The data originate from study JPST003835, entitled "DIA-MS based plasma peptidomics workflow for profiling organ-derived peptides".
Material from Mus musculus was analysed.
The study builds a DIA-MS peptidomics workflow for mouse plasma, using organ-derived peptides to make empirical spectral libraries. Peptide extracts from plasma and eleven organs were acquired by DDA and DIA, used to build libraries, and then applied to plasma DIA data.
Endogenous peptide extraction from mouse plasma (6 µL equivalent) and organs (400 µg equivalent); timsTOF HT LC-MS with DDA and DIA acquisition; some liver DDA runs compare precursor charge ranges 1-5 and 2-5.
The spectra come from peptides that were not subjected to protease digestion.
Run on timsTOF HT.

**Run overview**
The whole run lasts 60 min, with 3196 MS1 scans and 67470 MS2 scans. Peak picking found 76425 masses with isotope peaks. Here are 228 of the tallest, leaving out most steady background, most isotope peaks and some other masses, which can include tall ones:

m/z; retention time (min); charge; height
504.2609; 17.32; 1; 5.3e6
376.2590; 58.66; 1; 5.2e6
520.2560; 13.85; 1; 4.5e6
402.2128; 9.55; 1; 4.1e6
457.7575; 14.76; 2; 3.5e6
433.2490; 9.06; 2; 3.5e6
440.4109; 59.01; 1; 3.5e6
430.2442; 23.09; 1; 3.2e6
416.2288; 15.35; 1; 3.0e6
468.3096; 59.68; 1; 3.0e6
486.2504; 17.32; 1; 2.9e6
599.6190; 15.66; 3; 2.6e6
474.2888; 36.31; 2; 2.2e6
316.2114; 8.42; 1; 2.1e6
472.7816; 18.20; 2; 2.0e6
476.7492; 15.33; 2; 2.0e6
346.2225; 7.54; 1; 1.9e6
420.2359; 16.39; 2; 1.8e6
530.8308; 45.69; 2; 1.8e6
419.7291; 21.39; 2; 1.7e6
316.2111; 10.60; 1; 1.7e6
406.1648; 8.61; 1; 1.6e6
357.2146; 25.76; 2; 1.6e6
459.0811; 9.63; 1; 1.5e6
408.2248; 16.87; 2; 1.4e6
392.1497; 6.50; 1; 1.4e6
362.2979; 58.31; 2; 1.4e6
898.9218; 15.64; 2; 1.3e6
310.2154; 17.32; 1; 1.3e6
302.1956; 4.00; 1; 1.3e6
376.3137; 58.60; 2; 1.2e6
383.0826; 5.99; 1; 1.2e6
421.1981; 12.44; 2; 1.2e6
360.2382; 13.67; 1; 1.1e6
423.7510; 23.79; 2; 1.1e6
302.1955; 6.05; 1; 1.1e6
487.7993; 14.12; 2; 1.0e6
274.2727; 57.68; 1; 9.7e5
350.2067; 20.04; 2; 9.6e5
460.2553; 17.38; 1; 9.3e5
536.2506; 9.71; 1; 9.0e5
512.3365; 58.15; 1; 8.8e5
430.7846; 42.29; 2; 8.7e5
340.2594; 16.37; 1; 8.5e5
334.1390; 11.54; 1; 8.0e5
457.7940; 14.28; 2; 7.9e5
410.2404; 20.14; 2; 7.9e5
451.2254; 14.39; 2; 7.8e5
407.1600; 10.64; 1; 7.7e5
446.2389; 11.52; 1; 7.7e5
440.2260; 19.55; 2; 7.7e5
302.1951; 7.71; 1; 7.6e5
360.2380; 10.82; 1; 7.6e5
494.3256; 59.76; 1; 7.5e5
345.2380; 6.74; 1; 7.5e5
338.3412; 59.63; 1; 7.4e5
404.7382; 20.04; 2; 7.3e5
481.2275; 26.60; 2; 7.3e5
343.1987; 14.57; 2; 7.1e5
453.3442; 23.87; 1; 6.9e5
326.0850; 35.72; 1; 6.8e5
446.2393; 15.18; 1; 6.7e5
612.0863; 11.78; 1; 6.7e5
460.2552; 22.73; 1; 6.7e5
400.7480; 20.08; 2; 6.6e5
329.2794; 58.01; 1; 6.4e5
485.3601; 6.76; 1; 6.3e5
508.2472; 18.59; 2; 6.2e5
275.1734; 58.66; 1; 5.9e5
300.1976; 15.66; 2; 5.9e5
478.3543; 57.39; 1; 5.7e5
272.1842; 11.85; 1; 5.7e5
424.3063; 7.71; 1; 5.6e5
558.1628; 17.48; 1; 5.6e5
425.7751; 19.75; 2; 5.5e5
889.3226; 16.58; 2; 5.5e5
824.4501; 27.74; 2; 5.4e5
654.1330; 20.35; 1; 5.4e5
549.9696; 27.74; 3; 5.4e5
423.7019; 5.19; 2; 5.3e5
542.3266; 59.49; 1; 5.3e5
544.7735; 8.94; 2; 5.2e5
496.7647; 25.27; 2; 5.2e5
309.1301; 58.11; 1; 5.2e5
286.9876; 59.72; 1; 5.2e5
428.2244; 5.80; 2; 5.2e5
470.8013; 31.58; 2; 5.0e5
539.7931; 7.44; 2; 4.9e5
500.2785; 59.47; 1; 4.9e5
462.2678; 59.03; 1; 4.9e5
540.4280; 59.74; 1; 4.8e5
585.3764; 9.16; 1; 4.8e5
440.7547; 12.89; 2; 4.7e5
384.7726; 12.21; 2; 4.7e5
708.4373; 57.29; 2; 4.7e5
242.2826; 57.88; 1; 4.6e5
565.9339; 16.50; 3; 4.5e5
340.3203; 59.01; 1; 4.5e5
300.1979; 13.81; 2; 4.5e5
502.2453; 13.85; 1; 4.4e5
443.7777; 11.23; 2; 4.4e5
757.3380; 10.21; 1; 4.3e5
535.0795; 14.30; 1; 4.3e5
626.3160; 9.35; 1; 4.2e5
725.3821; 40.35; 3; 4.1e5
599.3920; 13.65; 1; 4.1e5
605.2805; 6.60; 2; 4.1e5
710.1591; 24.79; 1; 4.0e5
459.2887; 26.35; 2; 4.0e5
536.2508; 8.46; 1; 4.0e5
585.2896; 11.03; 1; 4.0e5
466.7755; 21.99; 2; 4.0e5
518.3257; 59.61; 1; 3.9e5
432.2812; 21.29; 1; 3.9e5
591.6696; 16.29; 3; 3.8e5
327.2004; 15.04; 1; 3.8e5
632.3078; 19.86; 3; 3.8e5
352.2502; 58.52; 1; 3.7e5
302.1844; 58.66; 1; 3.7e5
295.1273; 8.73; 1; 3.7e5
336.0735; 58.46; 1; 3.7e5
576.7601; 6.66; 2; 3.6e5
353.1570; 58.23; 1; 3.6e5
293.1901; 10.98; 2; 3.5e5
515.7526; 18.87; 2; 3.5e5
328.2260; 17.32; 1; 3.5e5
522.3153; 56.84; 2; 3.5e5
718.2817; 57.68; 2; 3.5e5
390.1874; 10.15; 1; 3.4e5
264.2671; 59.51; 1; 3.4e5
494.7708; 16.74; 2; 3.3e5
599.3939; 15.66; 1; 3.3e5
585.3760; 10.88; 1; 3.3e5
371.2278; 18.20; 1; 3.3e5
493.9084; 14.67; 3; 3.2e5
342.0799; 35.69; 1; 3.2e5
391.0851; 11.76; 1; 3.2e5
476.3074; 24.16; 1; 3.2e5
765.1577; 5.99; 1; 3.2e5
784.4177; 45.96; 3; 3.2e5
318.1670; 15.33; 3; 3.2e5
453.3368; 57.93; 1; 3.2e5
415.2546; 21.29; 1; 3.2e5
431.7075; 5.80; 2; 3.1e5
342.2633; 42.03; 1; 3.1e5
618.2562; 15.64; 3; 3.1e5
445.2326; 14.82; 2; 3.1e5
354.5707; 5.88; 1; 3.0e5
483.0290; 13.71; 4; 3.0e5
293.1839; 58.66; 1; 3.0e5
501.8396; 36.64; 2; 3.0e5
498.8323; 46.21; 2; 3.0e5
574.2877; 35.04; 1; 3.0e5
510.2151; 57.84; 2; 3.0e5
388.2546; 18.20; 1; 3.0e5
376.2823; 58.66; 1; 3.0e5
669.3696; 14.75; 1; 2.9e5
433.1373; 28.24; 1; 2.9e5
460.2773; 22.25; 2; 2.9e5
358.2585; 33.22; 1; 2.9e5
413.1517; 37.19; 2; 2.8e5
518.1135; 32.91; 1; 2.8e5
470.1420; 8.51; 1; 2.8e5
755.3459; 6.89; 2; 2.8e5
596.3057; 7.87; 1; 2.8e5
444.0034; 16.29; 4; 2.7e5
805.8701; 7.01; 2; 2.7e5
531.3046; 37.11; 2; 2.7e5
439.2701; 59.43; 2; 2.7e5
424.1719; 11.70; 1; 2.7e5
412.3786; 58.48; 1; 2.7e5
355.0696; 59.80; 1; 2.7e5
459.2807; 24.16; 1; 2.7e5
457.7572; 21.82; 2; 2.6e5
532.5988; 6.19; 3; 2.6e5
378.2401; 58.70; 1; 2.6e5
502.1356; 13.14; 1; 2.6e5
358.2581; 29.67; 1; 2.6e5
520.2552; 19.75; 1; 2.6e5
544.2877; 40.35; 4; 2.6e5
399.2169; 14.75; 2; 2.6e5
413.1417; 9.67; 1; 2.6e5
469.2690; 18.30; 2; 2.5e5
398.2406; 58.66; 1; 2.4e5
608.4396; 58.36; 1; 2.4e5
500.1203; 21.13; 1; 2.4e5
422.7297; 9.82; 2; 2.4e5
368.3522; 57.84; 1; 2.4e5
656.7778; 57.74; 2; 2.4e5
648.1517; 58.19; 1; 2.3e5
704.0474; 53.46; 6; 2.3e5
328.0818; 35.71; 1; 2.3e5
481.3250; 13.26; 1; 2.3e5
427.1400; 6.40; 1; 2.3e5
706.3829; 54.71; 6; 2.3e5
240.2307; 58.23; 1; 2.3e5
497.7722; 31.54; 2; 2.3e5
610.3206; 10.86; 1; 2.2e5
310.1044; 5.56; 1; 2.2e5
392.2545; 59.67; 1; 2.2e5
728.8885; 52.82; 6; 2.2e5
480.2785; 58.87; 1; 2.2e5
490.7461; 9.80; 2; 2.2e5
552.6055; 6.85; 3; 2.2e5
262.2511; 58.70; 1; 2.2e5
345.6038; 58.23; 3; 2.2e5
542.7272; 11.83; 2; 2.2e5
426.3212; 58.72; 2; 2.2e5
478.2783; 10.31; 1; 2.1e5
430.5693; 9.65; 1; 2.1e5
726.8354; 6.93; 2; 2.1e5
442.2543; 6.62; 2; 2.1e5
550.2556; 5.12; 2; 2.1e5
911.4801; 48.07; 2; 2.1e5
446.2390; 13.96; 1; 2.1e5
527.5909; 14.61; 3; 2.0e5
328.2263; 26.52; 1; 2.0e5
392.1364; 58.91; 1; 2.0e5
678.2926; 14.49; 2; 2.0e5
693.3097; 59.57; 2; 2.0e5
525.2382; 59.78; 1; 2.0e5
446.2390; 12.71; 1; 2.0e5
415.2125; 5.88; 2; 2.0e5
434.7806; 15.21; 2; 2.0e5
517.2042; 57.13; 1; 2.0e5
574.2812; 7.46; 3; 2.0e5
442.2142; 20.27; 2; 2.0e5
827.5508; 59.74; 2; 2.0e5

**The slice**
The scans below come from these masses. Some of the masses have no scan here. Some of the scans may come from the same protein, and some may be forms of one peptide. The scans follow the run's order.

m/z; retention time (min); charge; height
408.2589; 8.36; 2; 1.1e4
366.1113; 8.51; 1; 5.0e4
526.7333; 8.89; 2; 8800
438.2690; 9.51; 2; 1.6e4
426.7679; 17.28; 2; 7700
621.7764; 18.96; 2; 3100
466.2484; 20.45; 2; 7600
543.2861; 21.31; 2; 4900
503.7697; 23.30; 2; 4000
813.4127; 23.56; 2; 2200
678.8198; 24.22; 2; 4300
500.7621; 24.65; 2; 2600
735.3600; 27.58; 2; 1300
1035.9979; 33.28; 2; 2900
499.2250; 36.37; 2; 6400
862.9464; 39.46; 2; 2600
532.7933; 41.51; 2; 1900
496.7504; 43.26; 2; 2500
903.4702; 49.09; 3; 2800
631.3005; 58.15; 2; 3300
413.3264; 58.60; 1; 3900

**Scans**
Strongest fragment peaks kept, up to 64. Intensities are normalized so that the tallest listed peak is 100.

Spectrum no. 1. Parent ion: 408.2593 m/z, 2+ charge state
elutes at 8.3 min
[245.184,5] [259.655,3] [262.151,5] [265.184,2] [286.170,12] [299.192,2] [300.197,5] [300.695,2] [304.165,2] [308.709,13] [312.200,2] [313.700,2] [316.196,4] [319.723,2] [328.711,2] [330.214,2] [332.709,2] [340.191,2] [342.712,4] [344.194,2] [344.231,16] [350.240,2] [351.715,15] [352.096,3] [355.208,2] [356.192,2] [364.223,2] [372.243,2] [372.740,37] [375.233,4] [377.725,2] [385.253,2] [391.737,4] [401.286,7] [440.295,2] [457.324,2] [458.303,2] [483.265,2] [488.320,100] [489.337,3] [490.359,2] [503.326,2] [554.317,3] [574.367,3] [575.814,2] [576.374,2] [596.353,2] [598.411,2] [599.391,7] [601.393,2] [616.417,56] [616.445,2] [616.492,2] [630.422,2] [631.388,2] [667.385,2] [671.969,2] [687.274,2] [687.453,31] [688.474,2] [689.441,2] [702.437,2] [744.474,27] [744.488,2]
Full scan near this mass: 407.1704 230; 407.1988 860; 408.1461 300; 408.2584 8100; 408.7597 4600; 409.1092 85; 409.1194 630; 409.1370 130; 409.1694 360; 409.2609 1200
Proposed peptide: AGAKSRLL (confidence 99%)
Matched peaks:
mz,ion
245.184,y_2+
401.286,y_3+
488.320,y_4+
616.417,y_5+
308.709,y_5++
687.453,y_6+
344.231,y_6++
744.474,y_7+
372.740,y_7++
286.170,b_6++
342.712,b_7++
598.411,y_5-H2O+
599.391,y_5-NH3+
300.197,y_5-NH3++
364.223,y_7-NH3++
667.385,b_7-NH3+
344.194,internal GAKS

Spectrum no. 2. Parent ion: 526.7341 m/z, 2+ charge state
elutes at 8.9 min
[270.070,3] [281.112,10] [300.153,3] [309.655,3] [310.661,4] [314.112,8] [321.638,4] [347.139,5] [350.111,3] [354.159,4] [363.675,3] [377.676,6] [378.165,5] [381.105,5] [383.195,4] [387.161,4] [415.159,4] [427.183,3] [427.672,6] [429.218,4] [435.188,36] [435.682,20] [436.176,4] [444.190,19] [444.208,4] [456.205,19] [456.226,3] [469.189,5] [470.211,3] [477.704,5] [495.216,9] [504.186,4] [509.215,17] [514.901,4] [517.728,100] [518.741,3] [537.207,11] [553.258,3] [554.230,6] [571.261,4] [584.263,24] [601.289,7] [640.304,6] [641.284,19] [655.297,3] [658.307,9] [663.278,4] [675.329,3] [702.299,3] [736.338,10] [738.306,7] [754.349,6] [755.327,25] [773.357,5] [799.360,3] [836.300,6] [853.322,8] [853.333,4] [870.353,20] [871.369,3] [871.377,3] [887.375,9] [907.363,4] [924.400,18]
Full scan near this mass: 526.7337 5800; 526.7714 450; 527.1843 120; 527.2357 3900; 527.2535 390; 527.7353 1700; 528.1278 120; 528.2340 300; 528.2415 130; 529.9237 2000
Proposed peptide: QGMRQGNDF (confidence 99%)
Matched peaks:
mz,ion
281.112,y_2+
736.338,y_6+
924.400,y_8+
601.289,b_5+
658.307,b_6+
887.375,b_8+
444.190,b_8++
907.363,y_8-NH3+
456.205,b_4-NH3+
584.263,b_5-NH3+
640.304,b_6-H2O+
641.284,b_6-NH3+
754.349,b_7-H2O+
755.327,b_7-NH3+
377.676,b_7-H2O++
378.165,b_7-NH3++
870.353,b_8-NH3+
435.188,b_8-H2O++
435.682,b_8-NH3++
517.728,parent-H2O++
415.159,internal QGND
456.226,internal RQGN

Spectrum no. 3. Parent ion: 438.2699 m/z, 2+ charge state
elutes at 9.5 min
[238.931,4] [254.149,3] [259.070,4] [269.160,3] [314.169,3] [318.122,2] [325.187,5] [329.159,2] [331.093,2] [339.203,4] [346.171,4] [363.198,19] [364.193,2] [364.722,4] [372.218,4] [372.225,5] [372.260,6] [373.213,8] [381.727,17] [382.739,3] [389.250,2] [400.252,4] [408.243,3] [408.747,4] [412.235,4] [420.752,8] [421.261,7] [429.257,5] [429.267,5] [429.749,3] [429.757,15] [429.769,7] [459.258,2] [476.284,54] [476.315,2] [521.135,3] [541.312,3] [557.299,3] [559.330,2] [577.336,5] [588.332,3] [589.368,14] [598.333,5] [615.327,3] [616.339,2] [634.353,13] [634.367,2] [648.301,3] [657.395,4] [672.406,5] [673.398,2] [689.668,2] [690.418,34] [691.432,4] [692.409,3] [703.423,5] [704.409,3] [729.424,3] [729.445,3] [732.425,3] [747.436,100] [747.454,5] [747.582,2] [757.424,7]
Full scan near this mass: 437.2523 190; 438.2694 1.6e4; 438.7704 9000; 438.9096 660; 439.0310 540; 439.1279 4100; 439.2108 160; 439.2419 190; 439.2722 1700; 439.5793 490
Proposed peptide: KGTISTRL (confidence 99%)
Matched peaks:
mz,ion
389.250,y_3+
476.284,y_4+
589.368,y_5+
690.418,y_6+
747.436,y_7+
400.252,b_4+
588.332,b_6+
372.225,y_3-NH3+
459.258,y_4-NH3+
672.406,y_6-H2O+
673.398,y_6-NH3+
729.424,y_7-H2O+
269.160,b_3-H2O+
372.260,a_4+
429.267,parent-H2O++
429.757,parent-NH3++

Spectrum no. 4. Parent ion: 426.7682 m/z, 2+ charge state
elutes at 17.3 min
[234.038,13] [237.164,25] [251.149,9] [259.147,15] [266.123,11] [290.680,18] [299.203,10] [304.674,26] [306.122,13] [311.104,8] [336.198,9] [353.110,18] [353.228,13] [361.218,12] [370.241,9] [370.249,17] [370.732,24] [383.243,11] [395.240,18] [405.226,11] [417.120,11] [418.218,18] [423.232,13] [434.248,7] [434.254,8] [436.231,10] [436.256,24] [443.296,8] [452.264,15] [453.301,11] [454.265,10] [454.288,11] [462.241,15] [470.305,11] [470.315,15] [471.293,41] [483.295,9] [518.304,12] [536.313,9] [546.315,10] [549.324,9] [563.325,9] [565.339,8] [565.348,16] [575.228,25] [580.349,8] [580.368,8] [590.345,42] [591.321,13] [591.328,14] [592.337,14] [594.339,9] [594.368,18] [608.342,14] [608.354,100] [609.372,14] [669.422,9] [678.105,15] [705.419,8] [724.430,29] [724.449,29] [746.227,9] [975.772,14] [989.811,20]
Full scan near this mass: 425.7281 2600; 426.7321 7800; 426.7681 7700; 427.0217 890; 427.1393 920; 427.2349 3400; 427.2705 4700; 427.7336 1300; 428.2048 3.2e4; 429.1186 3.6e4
Proposed peptide: KGLATHIL (confidence 60%); KAGLTHLI (confidence 40%)
Matched peaks (top candidate):
mz,ion
483.295,y_4+
724.430,y_7+
299.203,b_3+
370.241,b_4+
471.293,b_5+
608.354,b_6+
304.674,b_6++
361.218,b_7++
536.313,y_5-H2O+
454.265,b_5-NH3+
590.345,b_6-H2O+
591.328,b_6-NH3+
443.296,a_5+
580.349,a_6+
423.232,internal LATH

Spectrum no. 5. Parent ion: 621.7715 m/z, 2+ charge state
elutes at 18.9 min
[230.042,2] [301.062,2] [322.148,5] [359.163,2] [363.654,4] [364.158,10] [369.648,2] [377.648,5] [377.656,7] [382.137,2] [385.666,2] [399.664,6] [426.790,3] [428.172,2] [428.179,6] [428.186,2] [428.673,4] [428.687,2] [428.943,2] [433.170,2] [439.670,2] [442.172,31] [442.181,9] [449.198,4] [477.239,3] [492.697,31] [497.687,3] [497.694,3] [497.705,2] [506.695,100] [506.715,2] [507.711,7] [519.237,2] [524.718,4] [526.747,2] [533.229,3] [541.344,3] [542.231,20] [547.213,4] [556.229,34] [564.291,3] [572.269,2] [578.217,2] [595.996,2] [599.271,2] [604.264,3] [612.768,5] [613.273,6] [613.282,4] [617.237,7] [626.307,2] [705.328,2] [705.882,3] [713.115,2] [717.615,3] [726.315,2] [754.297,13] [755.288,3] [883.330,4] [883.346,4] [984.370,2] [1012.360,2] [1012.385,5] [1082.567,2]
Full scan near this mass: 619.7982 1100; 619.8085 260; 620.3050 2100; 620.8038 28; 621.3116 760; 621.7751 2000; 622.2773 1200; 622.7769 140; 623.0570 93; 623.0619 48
Proposed peptide: (+42.01)-GDMRDHEEVL (confidence 90%)
Matched peaks:
mz,ion
626.307,y_5+
572.269,y_9++
617.237,b_5+
754.297,b_6+
377.648,b_6++
883.330,b_7+
442.172,b_7++
1012.385,b_8+
506.695,b_8++
556.229,b_9++
433.170,b_7-H2O++
497.687,b_8-H2O++
547.213,b_9-H2O++
612.768,parent-H2O++
613.273,parent-NH3++
382.137,internal DHE

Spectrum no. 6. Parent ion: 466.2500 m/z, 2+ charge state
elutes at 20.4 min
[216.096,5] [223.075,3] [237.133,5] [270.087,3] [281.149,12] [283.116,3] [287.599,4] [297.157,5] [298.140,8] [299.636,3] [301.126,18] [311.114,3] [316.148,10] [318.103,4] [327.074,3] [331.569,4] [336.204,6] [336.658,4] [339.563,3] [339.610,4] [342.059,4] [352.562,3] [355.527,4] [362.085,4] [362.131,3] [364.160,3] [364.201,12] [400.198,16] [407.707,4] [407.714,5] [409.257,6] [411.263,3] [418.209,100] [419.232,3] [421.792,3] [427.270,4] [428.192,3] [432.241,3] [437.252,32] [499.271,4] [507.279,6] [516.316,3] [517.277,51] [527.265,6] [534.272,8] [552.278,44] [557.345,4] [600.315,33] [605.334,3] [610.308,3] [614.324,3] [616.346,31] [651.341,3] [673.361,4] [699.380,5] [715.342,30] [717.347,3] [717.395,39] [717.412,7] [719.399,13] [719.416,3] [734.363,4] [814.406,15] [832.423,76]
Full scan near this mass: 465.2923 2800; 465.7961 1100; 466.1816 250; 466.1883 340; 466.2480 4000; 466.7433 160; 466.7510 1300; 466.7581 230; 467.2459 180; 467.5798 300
Proposed peptide: VDTVVHYV (confidence 99%)
Matched peaks:
mz,ion
281.149,y_2+
418.209,y_3+
517.277,y_4+
616.346,y_5+
717.395,y_6+
832.423,y_7+
316.148,b_3+
651.341,b_6+
814.406,b_7+
407.707,b_7++
400.198,y_3-H2O+
699.380,y_6-H2O+
298.140,b_3-H2O+
237.133,internal VH
336.204,internal VVH
437.252,internal TVVH

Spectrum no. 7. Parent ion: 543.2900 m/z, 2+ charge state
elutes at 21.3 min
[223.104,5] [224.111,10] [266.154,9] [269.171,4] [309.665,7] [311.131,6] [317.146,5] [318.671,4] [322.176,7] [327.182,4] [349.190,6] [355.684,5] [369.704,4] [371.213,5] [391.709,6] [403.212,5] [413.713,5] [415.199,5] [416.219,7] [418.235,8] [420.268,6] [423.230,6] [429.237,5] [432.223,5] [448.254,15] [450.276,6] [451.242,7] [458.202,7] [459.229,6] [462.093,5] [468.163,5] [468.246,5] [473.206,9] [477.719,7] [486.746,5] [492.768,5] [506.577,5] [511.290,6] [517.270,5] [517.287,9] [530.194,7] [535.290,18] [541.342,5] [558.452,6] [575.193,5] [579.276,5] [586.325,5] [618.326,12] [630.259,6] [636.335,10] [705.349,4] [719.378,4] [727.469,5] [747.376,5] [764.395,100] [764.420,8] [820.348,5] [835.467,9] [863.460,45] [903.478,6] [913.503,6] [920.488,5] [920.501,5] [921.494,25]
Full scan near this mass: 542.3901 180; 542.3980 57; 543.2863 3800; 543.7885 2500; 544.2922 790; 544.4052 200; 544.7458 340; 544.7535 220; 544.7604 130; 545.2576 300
Proposed peptide: KGVYSTQVGF (confidence 90%)
Matched peaks:
mz,ion
223.104,y_2+
322.176,y_3+
448.254,b_4+
535.290,b_5+
636.335,b_6+
318.671,b_6++
764.395,b_7+
863.460,b_8+
920.488,b_9+
432.223,y_4-H2O+
517.270,b_5-H2O+
618.326,b_6-H2O+
309.665,b_6-H2O++
747.376,b_7-NH3+
423.230,b_8-H2O++
835.467,a_8+
317.146,internal STQ

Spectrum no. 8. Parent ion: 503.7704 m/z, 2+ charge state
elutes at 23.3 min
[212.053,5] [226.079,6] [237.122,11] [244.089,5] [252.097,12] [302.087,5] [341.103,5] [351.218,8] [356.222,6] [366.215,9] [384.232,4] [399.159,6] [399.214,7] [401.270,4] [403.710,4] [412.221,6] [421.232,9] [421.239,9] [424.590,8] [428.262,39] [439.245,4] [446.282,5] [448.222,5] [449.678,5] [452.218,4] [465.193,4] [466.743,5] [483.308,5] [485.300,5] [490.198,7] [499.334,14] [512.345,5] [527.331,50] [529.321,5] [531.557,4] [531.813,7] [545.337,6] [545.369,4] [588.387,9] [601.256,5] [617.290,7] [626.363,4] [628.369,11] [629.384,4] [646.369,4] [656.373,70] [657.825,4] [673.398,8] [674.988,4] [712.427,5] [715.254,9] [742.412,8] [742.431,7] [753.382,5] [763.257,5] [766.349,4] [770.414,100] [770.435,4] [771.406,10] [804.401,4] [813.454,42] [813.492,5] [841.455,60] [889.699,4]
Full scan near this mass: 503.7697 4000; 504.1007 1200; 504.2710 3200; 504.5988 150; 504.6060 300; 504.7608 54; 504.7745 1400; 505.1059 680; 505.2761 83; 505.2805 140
Proposed peptide: RGITVENAF (confidence 99%)
Matched peaks:
mz,ion
237.122,y_2+
428.262,b_4+
527.331,b_5+
656.373,b_6+
770.414,b_7+
841.455,b_8+
421.232,b_8++
412.221,b_8-H2O++
499.334,a_5+
813.454,a_8+

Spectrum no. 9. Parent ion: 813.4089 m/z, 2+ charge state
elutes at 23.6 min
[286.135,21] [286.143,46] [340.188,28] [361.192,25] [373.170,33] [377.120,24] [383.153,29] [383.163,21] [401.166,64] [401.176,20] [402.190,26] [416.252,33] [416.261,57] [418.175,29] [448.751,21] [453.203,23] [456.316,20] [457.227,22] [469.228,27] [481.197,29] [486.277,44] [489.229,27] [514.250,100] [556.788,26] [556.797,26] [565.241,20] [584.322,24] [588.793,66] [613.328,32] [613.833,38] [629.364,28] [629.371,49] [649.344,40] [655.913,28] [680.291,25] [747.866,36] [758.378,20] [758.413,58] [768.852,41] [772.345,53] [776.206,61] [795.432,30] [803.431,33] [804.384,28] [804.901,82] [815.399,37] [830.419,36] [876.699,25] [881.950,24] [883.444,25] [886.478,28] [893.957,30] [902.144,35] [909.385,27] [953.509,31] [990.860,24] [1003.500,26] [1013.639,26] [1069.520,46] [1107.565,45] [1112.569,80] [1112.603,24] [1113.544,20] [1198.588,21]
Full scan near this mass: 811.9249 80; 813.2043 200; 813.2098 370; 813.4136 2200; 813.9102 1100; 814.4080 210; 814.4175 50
Proposed peptide: LDGDLPEQENVLQR (confidence 99%)
Matched peaks:
mz,ion
416.261,y_3+
629.371,y_5+
758.413,y_6+
886.478,y_7+
1112.569,y_9+
556.788,y_9++
613.328,y_10++
286.143,b_3+
401.166,b_4+
514.250,b_5+
747.866,y_13-H2O++
383.153,b_4-H2O+
373.170,a_4+
804.901,parent-NH3++
340.188,internal LPE
613.833,y_10++ isotope

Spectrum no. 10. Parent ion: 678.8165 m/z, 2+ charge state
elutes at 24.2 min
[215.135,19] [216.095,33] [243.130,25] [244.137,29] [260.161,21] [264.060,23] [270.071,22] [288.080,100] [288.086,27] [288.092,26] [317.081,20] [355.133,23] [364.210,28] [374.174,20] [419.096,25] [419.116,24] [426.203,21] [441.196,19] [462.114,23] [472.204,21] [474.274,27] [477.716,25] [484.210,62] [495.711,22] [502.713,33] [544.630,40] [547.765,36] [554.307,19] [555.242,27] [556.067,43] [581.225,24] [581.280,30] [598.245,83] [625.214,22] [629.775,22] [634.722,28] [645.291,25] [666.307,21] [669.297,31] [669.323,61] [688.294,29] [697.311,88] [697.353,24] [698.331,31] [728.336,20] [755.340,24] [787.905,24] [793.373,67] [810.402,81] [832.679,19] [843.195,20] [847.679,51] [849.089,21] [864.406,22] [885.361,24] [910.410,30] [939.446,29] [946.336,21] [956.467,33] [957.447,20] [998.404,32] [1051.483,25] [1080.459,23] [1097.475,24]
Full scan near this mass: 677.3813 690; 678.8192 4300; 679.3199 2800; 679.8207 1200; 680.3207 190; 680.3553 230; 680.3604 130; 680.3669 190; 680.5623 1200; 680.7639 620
Proposed peptide: DGDLPEQENVLQ (confidence 90%)
Matched peaks:
mz,ion
260.161,y_2+
956.467,y_8+
288.080,b_3+
998.404,b_9+
1097.475,b_10+
243.130,y_2-NH3+
939.446,y_8-NH3+
270.071,b_3-H2O+
1080.459,b_10-NH3+

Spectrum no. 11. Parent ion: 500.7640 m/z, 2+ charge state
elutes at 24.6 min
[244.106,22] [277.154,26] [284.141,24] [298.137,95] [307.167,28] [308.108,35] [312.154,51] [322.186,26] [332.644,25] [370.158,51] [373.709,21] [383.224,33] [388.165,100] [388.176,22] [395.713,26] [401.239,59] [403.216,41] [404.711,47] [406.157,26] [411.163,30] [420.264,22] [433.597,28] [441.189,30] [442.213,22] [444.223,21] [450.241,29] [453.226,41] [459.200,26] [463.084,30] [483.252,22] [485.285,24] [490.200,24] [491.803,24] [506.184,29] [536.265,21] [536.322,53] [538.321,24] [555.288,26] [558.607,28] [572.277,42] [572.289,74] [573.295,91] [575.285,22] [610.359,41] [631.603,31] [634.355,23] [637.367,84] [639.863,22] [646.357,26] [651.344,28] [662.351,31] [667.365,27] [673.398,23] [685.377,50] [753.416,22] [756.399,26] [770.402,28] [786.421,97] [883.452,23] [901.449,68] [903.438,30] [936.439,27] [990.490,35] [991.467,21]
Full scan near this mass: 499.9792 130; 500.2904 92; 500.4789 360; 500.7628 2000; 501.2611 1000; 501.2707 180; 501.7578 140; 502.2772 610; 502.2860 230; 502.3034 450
Proposed peptide: VDTILAHTM (confidence 99%)
Matched peaks:
mz,ion
388.165,y_3+
459.200,y_4+
572.289,y_5+
685.377,y_6+
786.421,y_7+
901.449,y_8+
370.158,y_3-H2O+
441.189,y_4-H2O+
667.365,y_6-H2O+
442.213,y_8-H2O++
298.137,b_3-H2O+

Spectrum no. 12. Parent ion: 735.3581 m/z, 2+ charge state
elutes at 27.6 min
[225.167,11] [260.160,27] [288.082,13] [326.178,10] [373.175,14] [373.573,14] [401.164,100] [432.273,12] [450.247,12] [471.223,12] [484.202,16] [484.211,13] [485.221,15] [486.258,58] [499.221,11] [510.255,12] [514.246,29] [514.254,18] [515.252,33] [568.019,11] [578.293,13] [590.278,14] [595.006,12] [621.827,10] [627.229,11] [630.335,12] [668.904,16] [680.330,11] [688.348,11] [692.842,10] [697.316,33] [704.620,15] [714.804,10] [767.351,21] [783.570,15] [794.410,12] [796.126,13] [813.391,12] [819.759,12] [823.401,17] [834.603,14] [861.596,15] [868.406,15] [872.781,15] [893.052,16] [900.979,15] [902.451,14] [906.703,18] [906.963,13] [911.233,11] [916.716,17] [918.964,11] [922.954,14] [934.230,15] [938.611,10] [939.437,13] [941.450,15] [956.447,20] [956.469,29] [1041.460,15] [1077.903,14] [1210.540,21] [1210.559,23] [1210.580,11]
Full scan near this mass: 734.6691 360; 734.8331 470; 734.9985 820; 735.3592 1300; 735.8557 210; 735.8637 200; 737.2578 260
Against scan 10, the neutral mass is about 113.08 Da heavier. Shared peaks include scan 10's y_2+ and y_8+. Moved by the same mass: that scan's b_3+ to 401.164 (b_4+ here), b_10+ to 1210.559 (b_11+ here).
Proposed peptide: LDGDLPEQENVLQ (confidence 90%)
Matched peaks:
mz,ion
260.160,y_2+
956.469,y_8+
401.164,b_4+
514.254,b_5+
868.406,b_8+
1210.559,b_11+
939.437,y_8-NH3+
486.258,a_5+
288.082,internal DGD
471.223,internal QENV
484.202,internal PEQE
697.316,internal PEQENV

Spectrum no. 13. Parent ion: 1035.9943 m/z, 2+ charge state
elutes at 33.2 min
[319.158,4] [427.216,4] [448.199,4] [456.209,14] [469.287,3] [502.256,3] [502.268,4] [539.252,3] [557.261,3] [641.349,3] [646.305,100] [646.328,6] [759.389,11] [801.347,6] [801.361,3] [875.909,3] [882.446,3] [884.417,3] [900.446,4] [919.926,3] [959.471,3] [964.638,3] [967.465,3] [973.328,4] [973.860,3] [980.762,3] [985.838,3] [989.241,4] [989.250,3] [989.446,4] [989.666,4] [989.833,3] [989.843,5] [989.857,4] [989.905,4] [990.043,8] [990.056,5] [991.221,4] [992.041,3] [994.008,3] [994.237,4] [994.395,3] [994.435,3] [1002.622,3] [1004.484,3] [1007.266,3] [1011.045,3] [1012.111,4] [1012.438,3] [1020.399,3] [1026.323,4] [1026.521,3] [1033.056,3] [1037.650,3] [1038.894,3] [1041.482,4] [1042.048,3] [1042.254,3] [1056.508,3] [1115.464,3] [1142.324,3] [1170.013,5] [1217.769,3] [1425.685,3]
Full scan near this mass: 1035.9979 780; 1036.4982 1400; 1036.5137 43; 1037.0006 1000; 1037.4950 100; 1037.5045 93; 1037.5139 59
Proposed peptide: TIPVTEMQDPEALPTEQTA (confidence 90%)
Matched peaks:
mz,ion
319.158,y_3+
448.199,y_4+
646.305,y_6+
759.389,y_7+
959.471,y_9+
1056.508,y_10+
641.349,b_6+
900.446,b_8+
1425.685,b_13+
882.446,b_8-H2O+
427.216,internal PVTE
456.209,internal PTEQ

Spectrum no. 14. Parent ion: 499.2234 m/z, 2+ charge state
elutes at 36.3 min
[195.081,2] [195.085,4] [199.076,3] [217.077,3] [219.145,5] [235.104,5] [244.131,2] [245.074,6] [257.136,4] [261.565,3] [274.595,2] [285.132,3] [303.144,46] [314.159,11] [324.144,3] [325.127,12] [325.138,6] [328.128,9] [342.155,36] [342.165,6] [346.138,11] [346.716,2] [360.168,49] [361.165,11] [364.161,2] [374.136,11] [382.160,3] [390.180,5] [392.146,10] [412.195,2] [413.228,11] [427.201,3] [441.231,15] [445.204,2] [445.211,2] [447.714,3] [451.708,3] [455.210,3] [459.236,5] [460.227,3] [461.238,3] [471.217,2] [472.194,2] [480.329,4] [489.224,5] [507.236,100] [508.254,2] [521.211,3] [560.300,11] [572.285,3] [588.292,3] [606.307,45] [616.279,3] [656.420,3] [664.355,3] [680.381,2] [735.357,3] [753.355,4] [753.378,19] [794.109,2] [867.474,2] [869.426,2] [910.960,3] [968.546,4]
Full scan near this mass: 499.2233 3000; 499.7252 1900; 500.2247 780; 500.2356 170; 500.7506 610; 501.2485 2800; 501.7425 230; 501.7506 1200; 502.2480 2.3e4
Proposed peptide: EDFVFGHF (confidence 99%)
Matched peaks:
mz,ion
303.144,y_2+
360.168,y_3+
507.236,y_4+
606.307,y_5+
753.378,y_6+
245.074,b_2+
392.146,b_3+
342.155,y_3-H2O+
489.224,y_4-H2O+
374.136,b_3-H2O+

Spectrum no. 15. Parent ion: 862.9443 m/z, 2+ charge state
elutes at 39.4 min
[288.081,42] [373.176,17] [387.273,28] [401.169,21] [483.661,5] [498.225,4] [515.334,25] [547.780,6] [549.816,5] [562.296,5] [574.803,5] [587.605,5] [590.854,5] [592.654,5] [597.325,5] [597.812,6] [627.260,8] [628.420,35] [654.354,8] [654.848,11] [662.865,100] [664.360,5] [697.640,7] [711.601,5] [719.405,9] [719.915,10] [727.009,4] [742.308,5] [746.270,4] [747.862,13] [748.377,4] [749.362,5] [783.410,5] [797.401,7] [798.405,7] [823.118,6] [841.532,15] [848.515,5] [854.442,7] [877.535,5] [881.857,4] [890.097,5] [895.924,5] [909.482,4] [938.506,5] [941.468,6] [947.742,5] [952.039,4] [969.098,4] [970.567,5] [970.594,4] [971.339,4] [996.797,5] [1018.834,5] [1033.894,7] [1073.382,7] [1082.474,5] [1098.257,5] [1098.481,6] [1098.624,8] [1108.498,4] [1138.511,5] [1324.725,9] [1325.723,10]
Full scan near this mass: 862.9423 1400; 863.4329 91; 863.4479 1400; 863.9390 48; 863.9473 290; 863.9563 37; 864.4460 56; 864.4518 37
Compared with scan 10, the neutral mass is about 368.26 Da heavier. The peaks in common include scan 10's b_3+. Shifted by that mass: that scan's y_2+ to 628.420 (y_5+ here), y_8+ to 1324.725 (y_11+ here).
Proposed peptide: DGDLPEQENVLQRVL (confidence 99%)
Matched peaks:
mz,ion
387.273,y_3+
515.334,y_4+
628.420,y_5+
841.532,y_7+
970.567,y_8+
1098.624,y_9+
549.816,y_9++
1324.725,y_11+
662.865,y_11++
719.405,y_12++
288.081,b_3+
401.169,b_4+
498.225,b_5+
627.260,b_6+
747.862,b_13++
797.401,b_14++
654.354,y_11-NH3++
854.442,parent-NH3++
1325.723,y_11+ isotope

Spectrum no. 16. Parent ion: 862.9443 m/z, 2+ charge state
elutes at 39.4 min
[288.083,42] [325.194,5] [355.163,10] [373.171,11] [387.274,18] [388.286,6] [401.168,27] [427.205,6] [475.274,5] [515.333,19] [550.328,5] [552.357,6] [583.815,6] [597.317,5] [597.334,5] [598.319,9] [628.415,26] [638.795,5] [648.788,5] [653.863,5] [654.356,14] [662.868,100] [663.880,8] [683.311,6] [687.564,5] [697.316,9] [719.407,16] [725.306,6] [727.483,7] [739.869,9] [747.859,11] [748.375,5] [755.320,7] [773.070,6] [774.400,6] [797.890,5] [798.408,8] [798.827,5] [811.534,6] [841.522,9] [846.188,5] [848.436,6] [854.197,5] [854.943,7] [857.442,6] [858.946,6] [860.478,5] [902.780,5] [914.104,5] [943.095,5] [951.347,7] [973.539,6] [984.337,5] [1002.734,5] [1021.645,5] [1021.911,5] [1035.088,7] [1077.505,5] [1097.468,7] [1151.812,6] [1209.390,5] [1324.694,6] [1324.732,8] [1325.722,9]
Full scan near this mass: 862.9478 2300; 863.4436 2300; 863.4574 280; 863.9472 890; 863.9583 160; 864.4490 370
The same precursor as scan 15 and at about the same time. Shared peaks include that scan's b_13++, y_3+, y_4+, y_5+, y_7+, y_11+, y_11++ and y_12++.
Proposed peptide: DGDLPEQENVLQRVL (confidence 99%)
Matched peaks:
mz,ion
387.274,y_3+
515.333,y_4+
628.415,y_5+
727.483,y_6+
841.522,y_7+
1324.732,y_11+
662.868,y_11++
719.407,y_12++
288.083,b_3+
401.168,b_4+
755.320,b_7+
1097.468,b_10+
747.859,b_13++
653.863,y_11-H2O++
654.356,y_11-NH3++
373.171,a_4+
355.163,internal PEQ
697.316,internal PEQENV

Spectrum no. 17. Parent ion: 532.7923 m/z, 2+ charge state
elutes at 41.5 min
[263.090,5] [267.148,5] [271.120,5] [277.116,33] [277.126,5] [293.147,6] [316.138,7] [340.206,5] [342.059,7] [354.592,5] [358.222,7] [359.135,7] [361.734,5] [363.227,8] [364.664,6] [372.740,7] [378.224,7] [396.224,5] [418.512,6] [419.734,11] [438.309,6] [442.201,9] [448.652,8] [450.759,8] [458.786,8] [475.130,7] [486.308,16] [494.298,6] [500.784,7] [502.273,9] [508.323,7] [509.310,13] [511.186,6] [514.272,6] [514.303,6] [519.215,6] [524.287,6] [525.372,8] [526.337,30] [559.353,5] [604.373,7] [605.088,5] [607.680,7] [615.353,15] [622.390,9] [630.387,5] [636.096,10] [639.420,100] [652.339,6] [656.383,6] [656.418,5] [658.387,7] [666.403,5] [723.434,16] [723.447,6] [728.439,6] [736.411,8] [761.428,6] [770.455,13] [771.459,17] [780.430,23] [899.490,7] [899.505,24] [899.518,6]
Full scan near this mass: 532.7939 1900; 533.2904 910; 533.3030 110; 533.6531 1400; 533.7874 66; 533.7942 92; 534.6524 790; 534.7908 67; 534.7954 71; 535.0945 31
Proposed peptide: NGIKLIMEF (confidence 99%)
Matched peaks:
mz,ion
652.339,y_5+
780.430,y_6+
526.337,b_5+
639.420,b_6+
770.455,b_7+
899.505,b_8+
277.116,y_2-H2O+
267.148,b_3-H2O+
396.224,b_4-NH3+
508.323,b_5-H2O+
509.310,b_5-NH3+
622.390,b_6-NH3+
524.287,parent-NH3++
486.308,internal KLIM

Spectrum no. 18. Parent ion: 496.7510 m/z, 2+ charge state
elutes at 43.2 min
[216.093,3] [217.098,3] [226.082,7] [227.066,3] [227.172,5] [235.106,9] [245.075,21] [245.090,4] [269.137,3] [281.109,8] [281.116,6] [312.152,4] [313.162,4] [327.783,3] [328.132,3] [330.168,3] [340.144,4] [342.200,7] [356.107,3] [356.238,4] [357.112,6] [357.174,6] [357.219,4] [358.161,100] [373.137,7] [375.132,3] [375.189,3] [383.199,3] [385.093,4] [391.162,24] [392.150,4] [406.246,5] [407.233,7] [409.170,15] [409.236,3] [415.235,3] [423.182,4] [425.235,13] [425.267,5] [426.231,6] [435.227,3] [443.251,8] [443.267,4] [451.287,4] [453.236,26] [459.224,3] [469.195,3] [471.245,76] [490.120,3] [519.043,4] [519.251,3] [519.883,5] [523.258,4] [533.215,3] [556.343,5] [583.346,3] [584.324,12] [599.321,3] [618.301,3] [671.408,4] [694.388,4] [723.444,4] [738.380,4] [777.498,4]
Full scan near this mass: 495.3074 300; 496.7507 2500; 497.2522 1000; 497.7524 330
Proposed peptide: EDLLLQDF (confidence 95%)
Matched peaks:
mz,ion
281.116,y_2+
409.170,y_3+
245.075,b_2+
358.161,b_3+
471.245,b_4+
584.324,b_5+
391.162,y_3-H2O+
392.150,y_3-NH3+
618.301,y_5-NH3+
227.066,b_2-H2O+
340.144,b_3-H2O+
453.236,b_4-H2O+
694.388,b_6-H2O+
330.168,a_3+
443.251,a_4+
342.200,internal DLL
357.174,internal LQD

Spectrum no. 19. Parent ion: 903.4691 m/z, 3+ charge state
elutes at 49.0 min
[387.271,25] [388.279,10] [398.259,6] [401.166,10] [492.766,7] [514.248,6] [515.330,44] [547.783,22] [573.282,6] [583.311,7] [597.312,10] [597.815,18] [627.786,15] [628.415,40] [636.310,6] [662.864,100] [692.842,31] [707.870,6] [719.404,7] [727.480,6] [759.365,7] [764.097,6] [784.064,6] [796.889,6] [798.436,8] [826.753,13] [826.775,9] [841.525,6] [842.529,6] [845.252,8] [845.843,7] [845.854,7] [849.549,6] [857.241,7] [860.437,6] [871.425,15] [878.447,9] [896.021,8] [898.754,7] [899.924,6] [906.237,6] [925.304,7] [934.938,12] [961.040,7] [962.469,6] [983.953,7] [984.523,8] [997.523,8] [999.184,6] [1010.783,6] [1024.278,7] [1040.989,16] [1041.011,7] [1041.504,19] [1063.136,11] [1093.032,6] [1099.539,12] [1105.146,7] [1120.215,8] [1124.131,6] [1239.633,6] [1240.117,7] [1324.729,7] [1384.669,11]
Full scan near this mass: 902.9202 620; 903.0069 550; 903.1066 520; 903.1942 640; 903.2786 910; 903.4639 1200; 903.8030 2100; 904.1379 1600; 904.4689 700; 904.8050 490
Compared with scan 15, this peptide measures about 983.51 Da heavier. Recurring here: that scan's y_3+, y_4+, y_5+, y_7+, y_11+, y_11++ and y_12++. Moved by the same mass, divided by the ion's charge: that scan's b_4+ to 1384.669 (b_13+ here), b_13++ to 1239.633 (b_22++ here).
Proposed peptide: (+42.01)-SMNKGPTLLDGDLPEQENVLQRVL (confidence 90%)
Matched peaks:
mz,ion
387.271,y_3+
515.330,y_4+
628.415,y_5+
727.480,y_6+
841.525,y_7+
1324.729,y_11+
662.864,y_11++
719.404,y_12++
871.425,b_8+
984.523,b_9+
492.766,b_9++
1099.539,b_10+
636.310,b_12++
1384.669,b_13+
692.842,b_13++
1040.989,b_19++
1239.633,b_22++
627.786,b_12-NH3++
796.889,b_15-H2O++
401.166,internal LDGD
842.529,y_7+ isotope

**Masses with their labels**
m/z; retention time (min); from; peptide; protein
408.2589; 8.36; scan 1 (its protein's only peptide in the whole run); AGAKSRLL; Cers2 (rests on one peptide)
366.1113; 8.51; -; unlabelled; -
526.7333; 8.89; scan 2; QGMRQGNDF; Msra
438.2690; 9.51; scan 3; KGTISTRL; Plin1
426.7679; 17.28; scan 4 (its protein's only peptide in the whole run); KGLATHIL (uncertain); Ripor2, if the peptide is right (rests on one peptide)
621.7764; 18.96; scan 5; (+42.01)-GDMRDHEEVL; Slc4a1
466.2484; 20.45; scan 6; VDTVVHYV; Plin1
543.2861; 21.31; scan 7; KGVYSTQVGF; Msra
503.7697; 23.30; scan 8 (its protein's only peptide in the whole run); RGITVENAF; Rcbtb1 (rests on one peptide)
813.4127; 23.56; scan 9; LDGDLPEQENVLQR; Plin1
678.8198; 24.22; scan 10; DGDLPEQENVLQ; Plin1
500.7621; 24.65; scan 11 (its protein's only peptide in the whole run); VDTILAHTM; Lamb2 (rests on one peptide)
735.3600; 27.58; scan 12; LDGDLPEQENVLQ; Plin1
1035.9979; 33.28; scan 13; TIPVTEMQDPEALPTEQTA; Slc4a1
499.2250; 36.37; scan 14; EDFVFGHF; Pbxip1
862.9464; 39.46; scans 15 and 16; DGDLPEQENVLQRVL; Plin1
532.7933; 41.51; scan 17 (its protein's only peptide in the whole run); NGIKLIMEF; Jak1 (rests on one peptide)
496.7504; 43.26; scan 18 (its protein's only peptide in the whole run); EDLLLQDF; Ssr3 (rests on one peptide)
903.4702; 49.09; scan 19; (+42.01)-SMNKGPTLLDGDLPEQENVLQRVL; Plin1
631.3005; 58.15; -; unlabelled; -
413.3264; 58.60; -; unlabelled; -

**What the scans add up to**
- Scans 2 and 7: 2 peptides of Mitochondrial peptide methionine sulfoxide reductase (Msra, Q9D6Y7). These scans cover residues 84-93 and 143-151 of its 233 residues.
- Scans 3, 6, 9, 10, 12, 15, 16 and 19: 7 peptides of Perilipin-1 (Plin1, Q8CGN5). These scans cover residues 2-25, 117-124 and 397-404 of its 517 residues.
- Scans 5 and 13: 2 peptides of Band 3 anion transport protein (Slc4a1, P04919). These scans cover residues 2-11 and 35-53 of its 929 residues.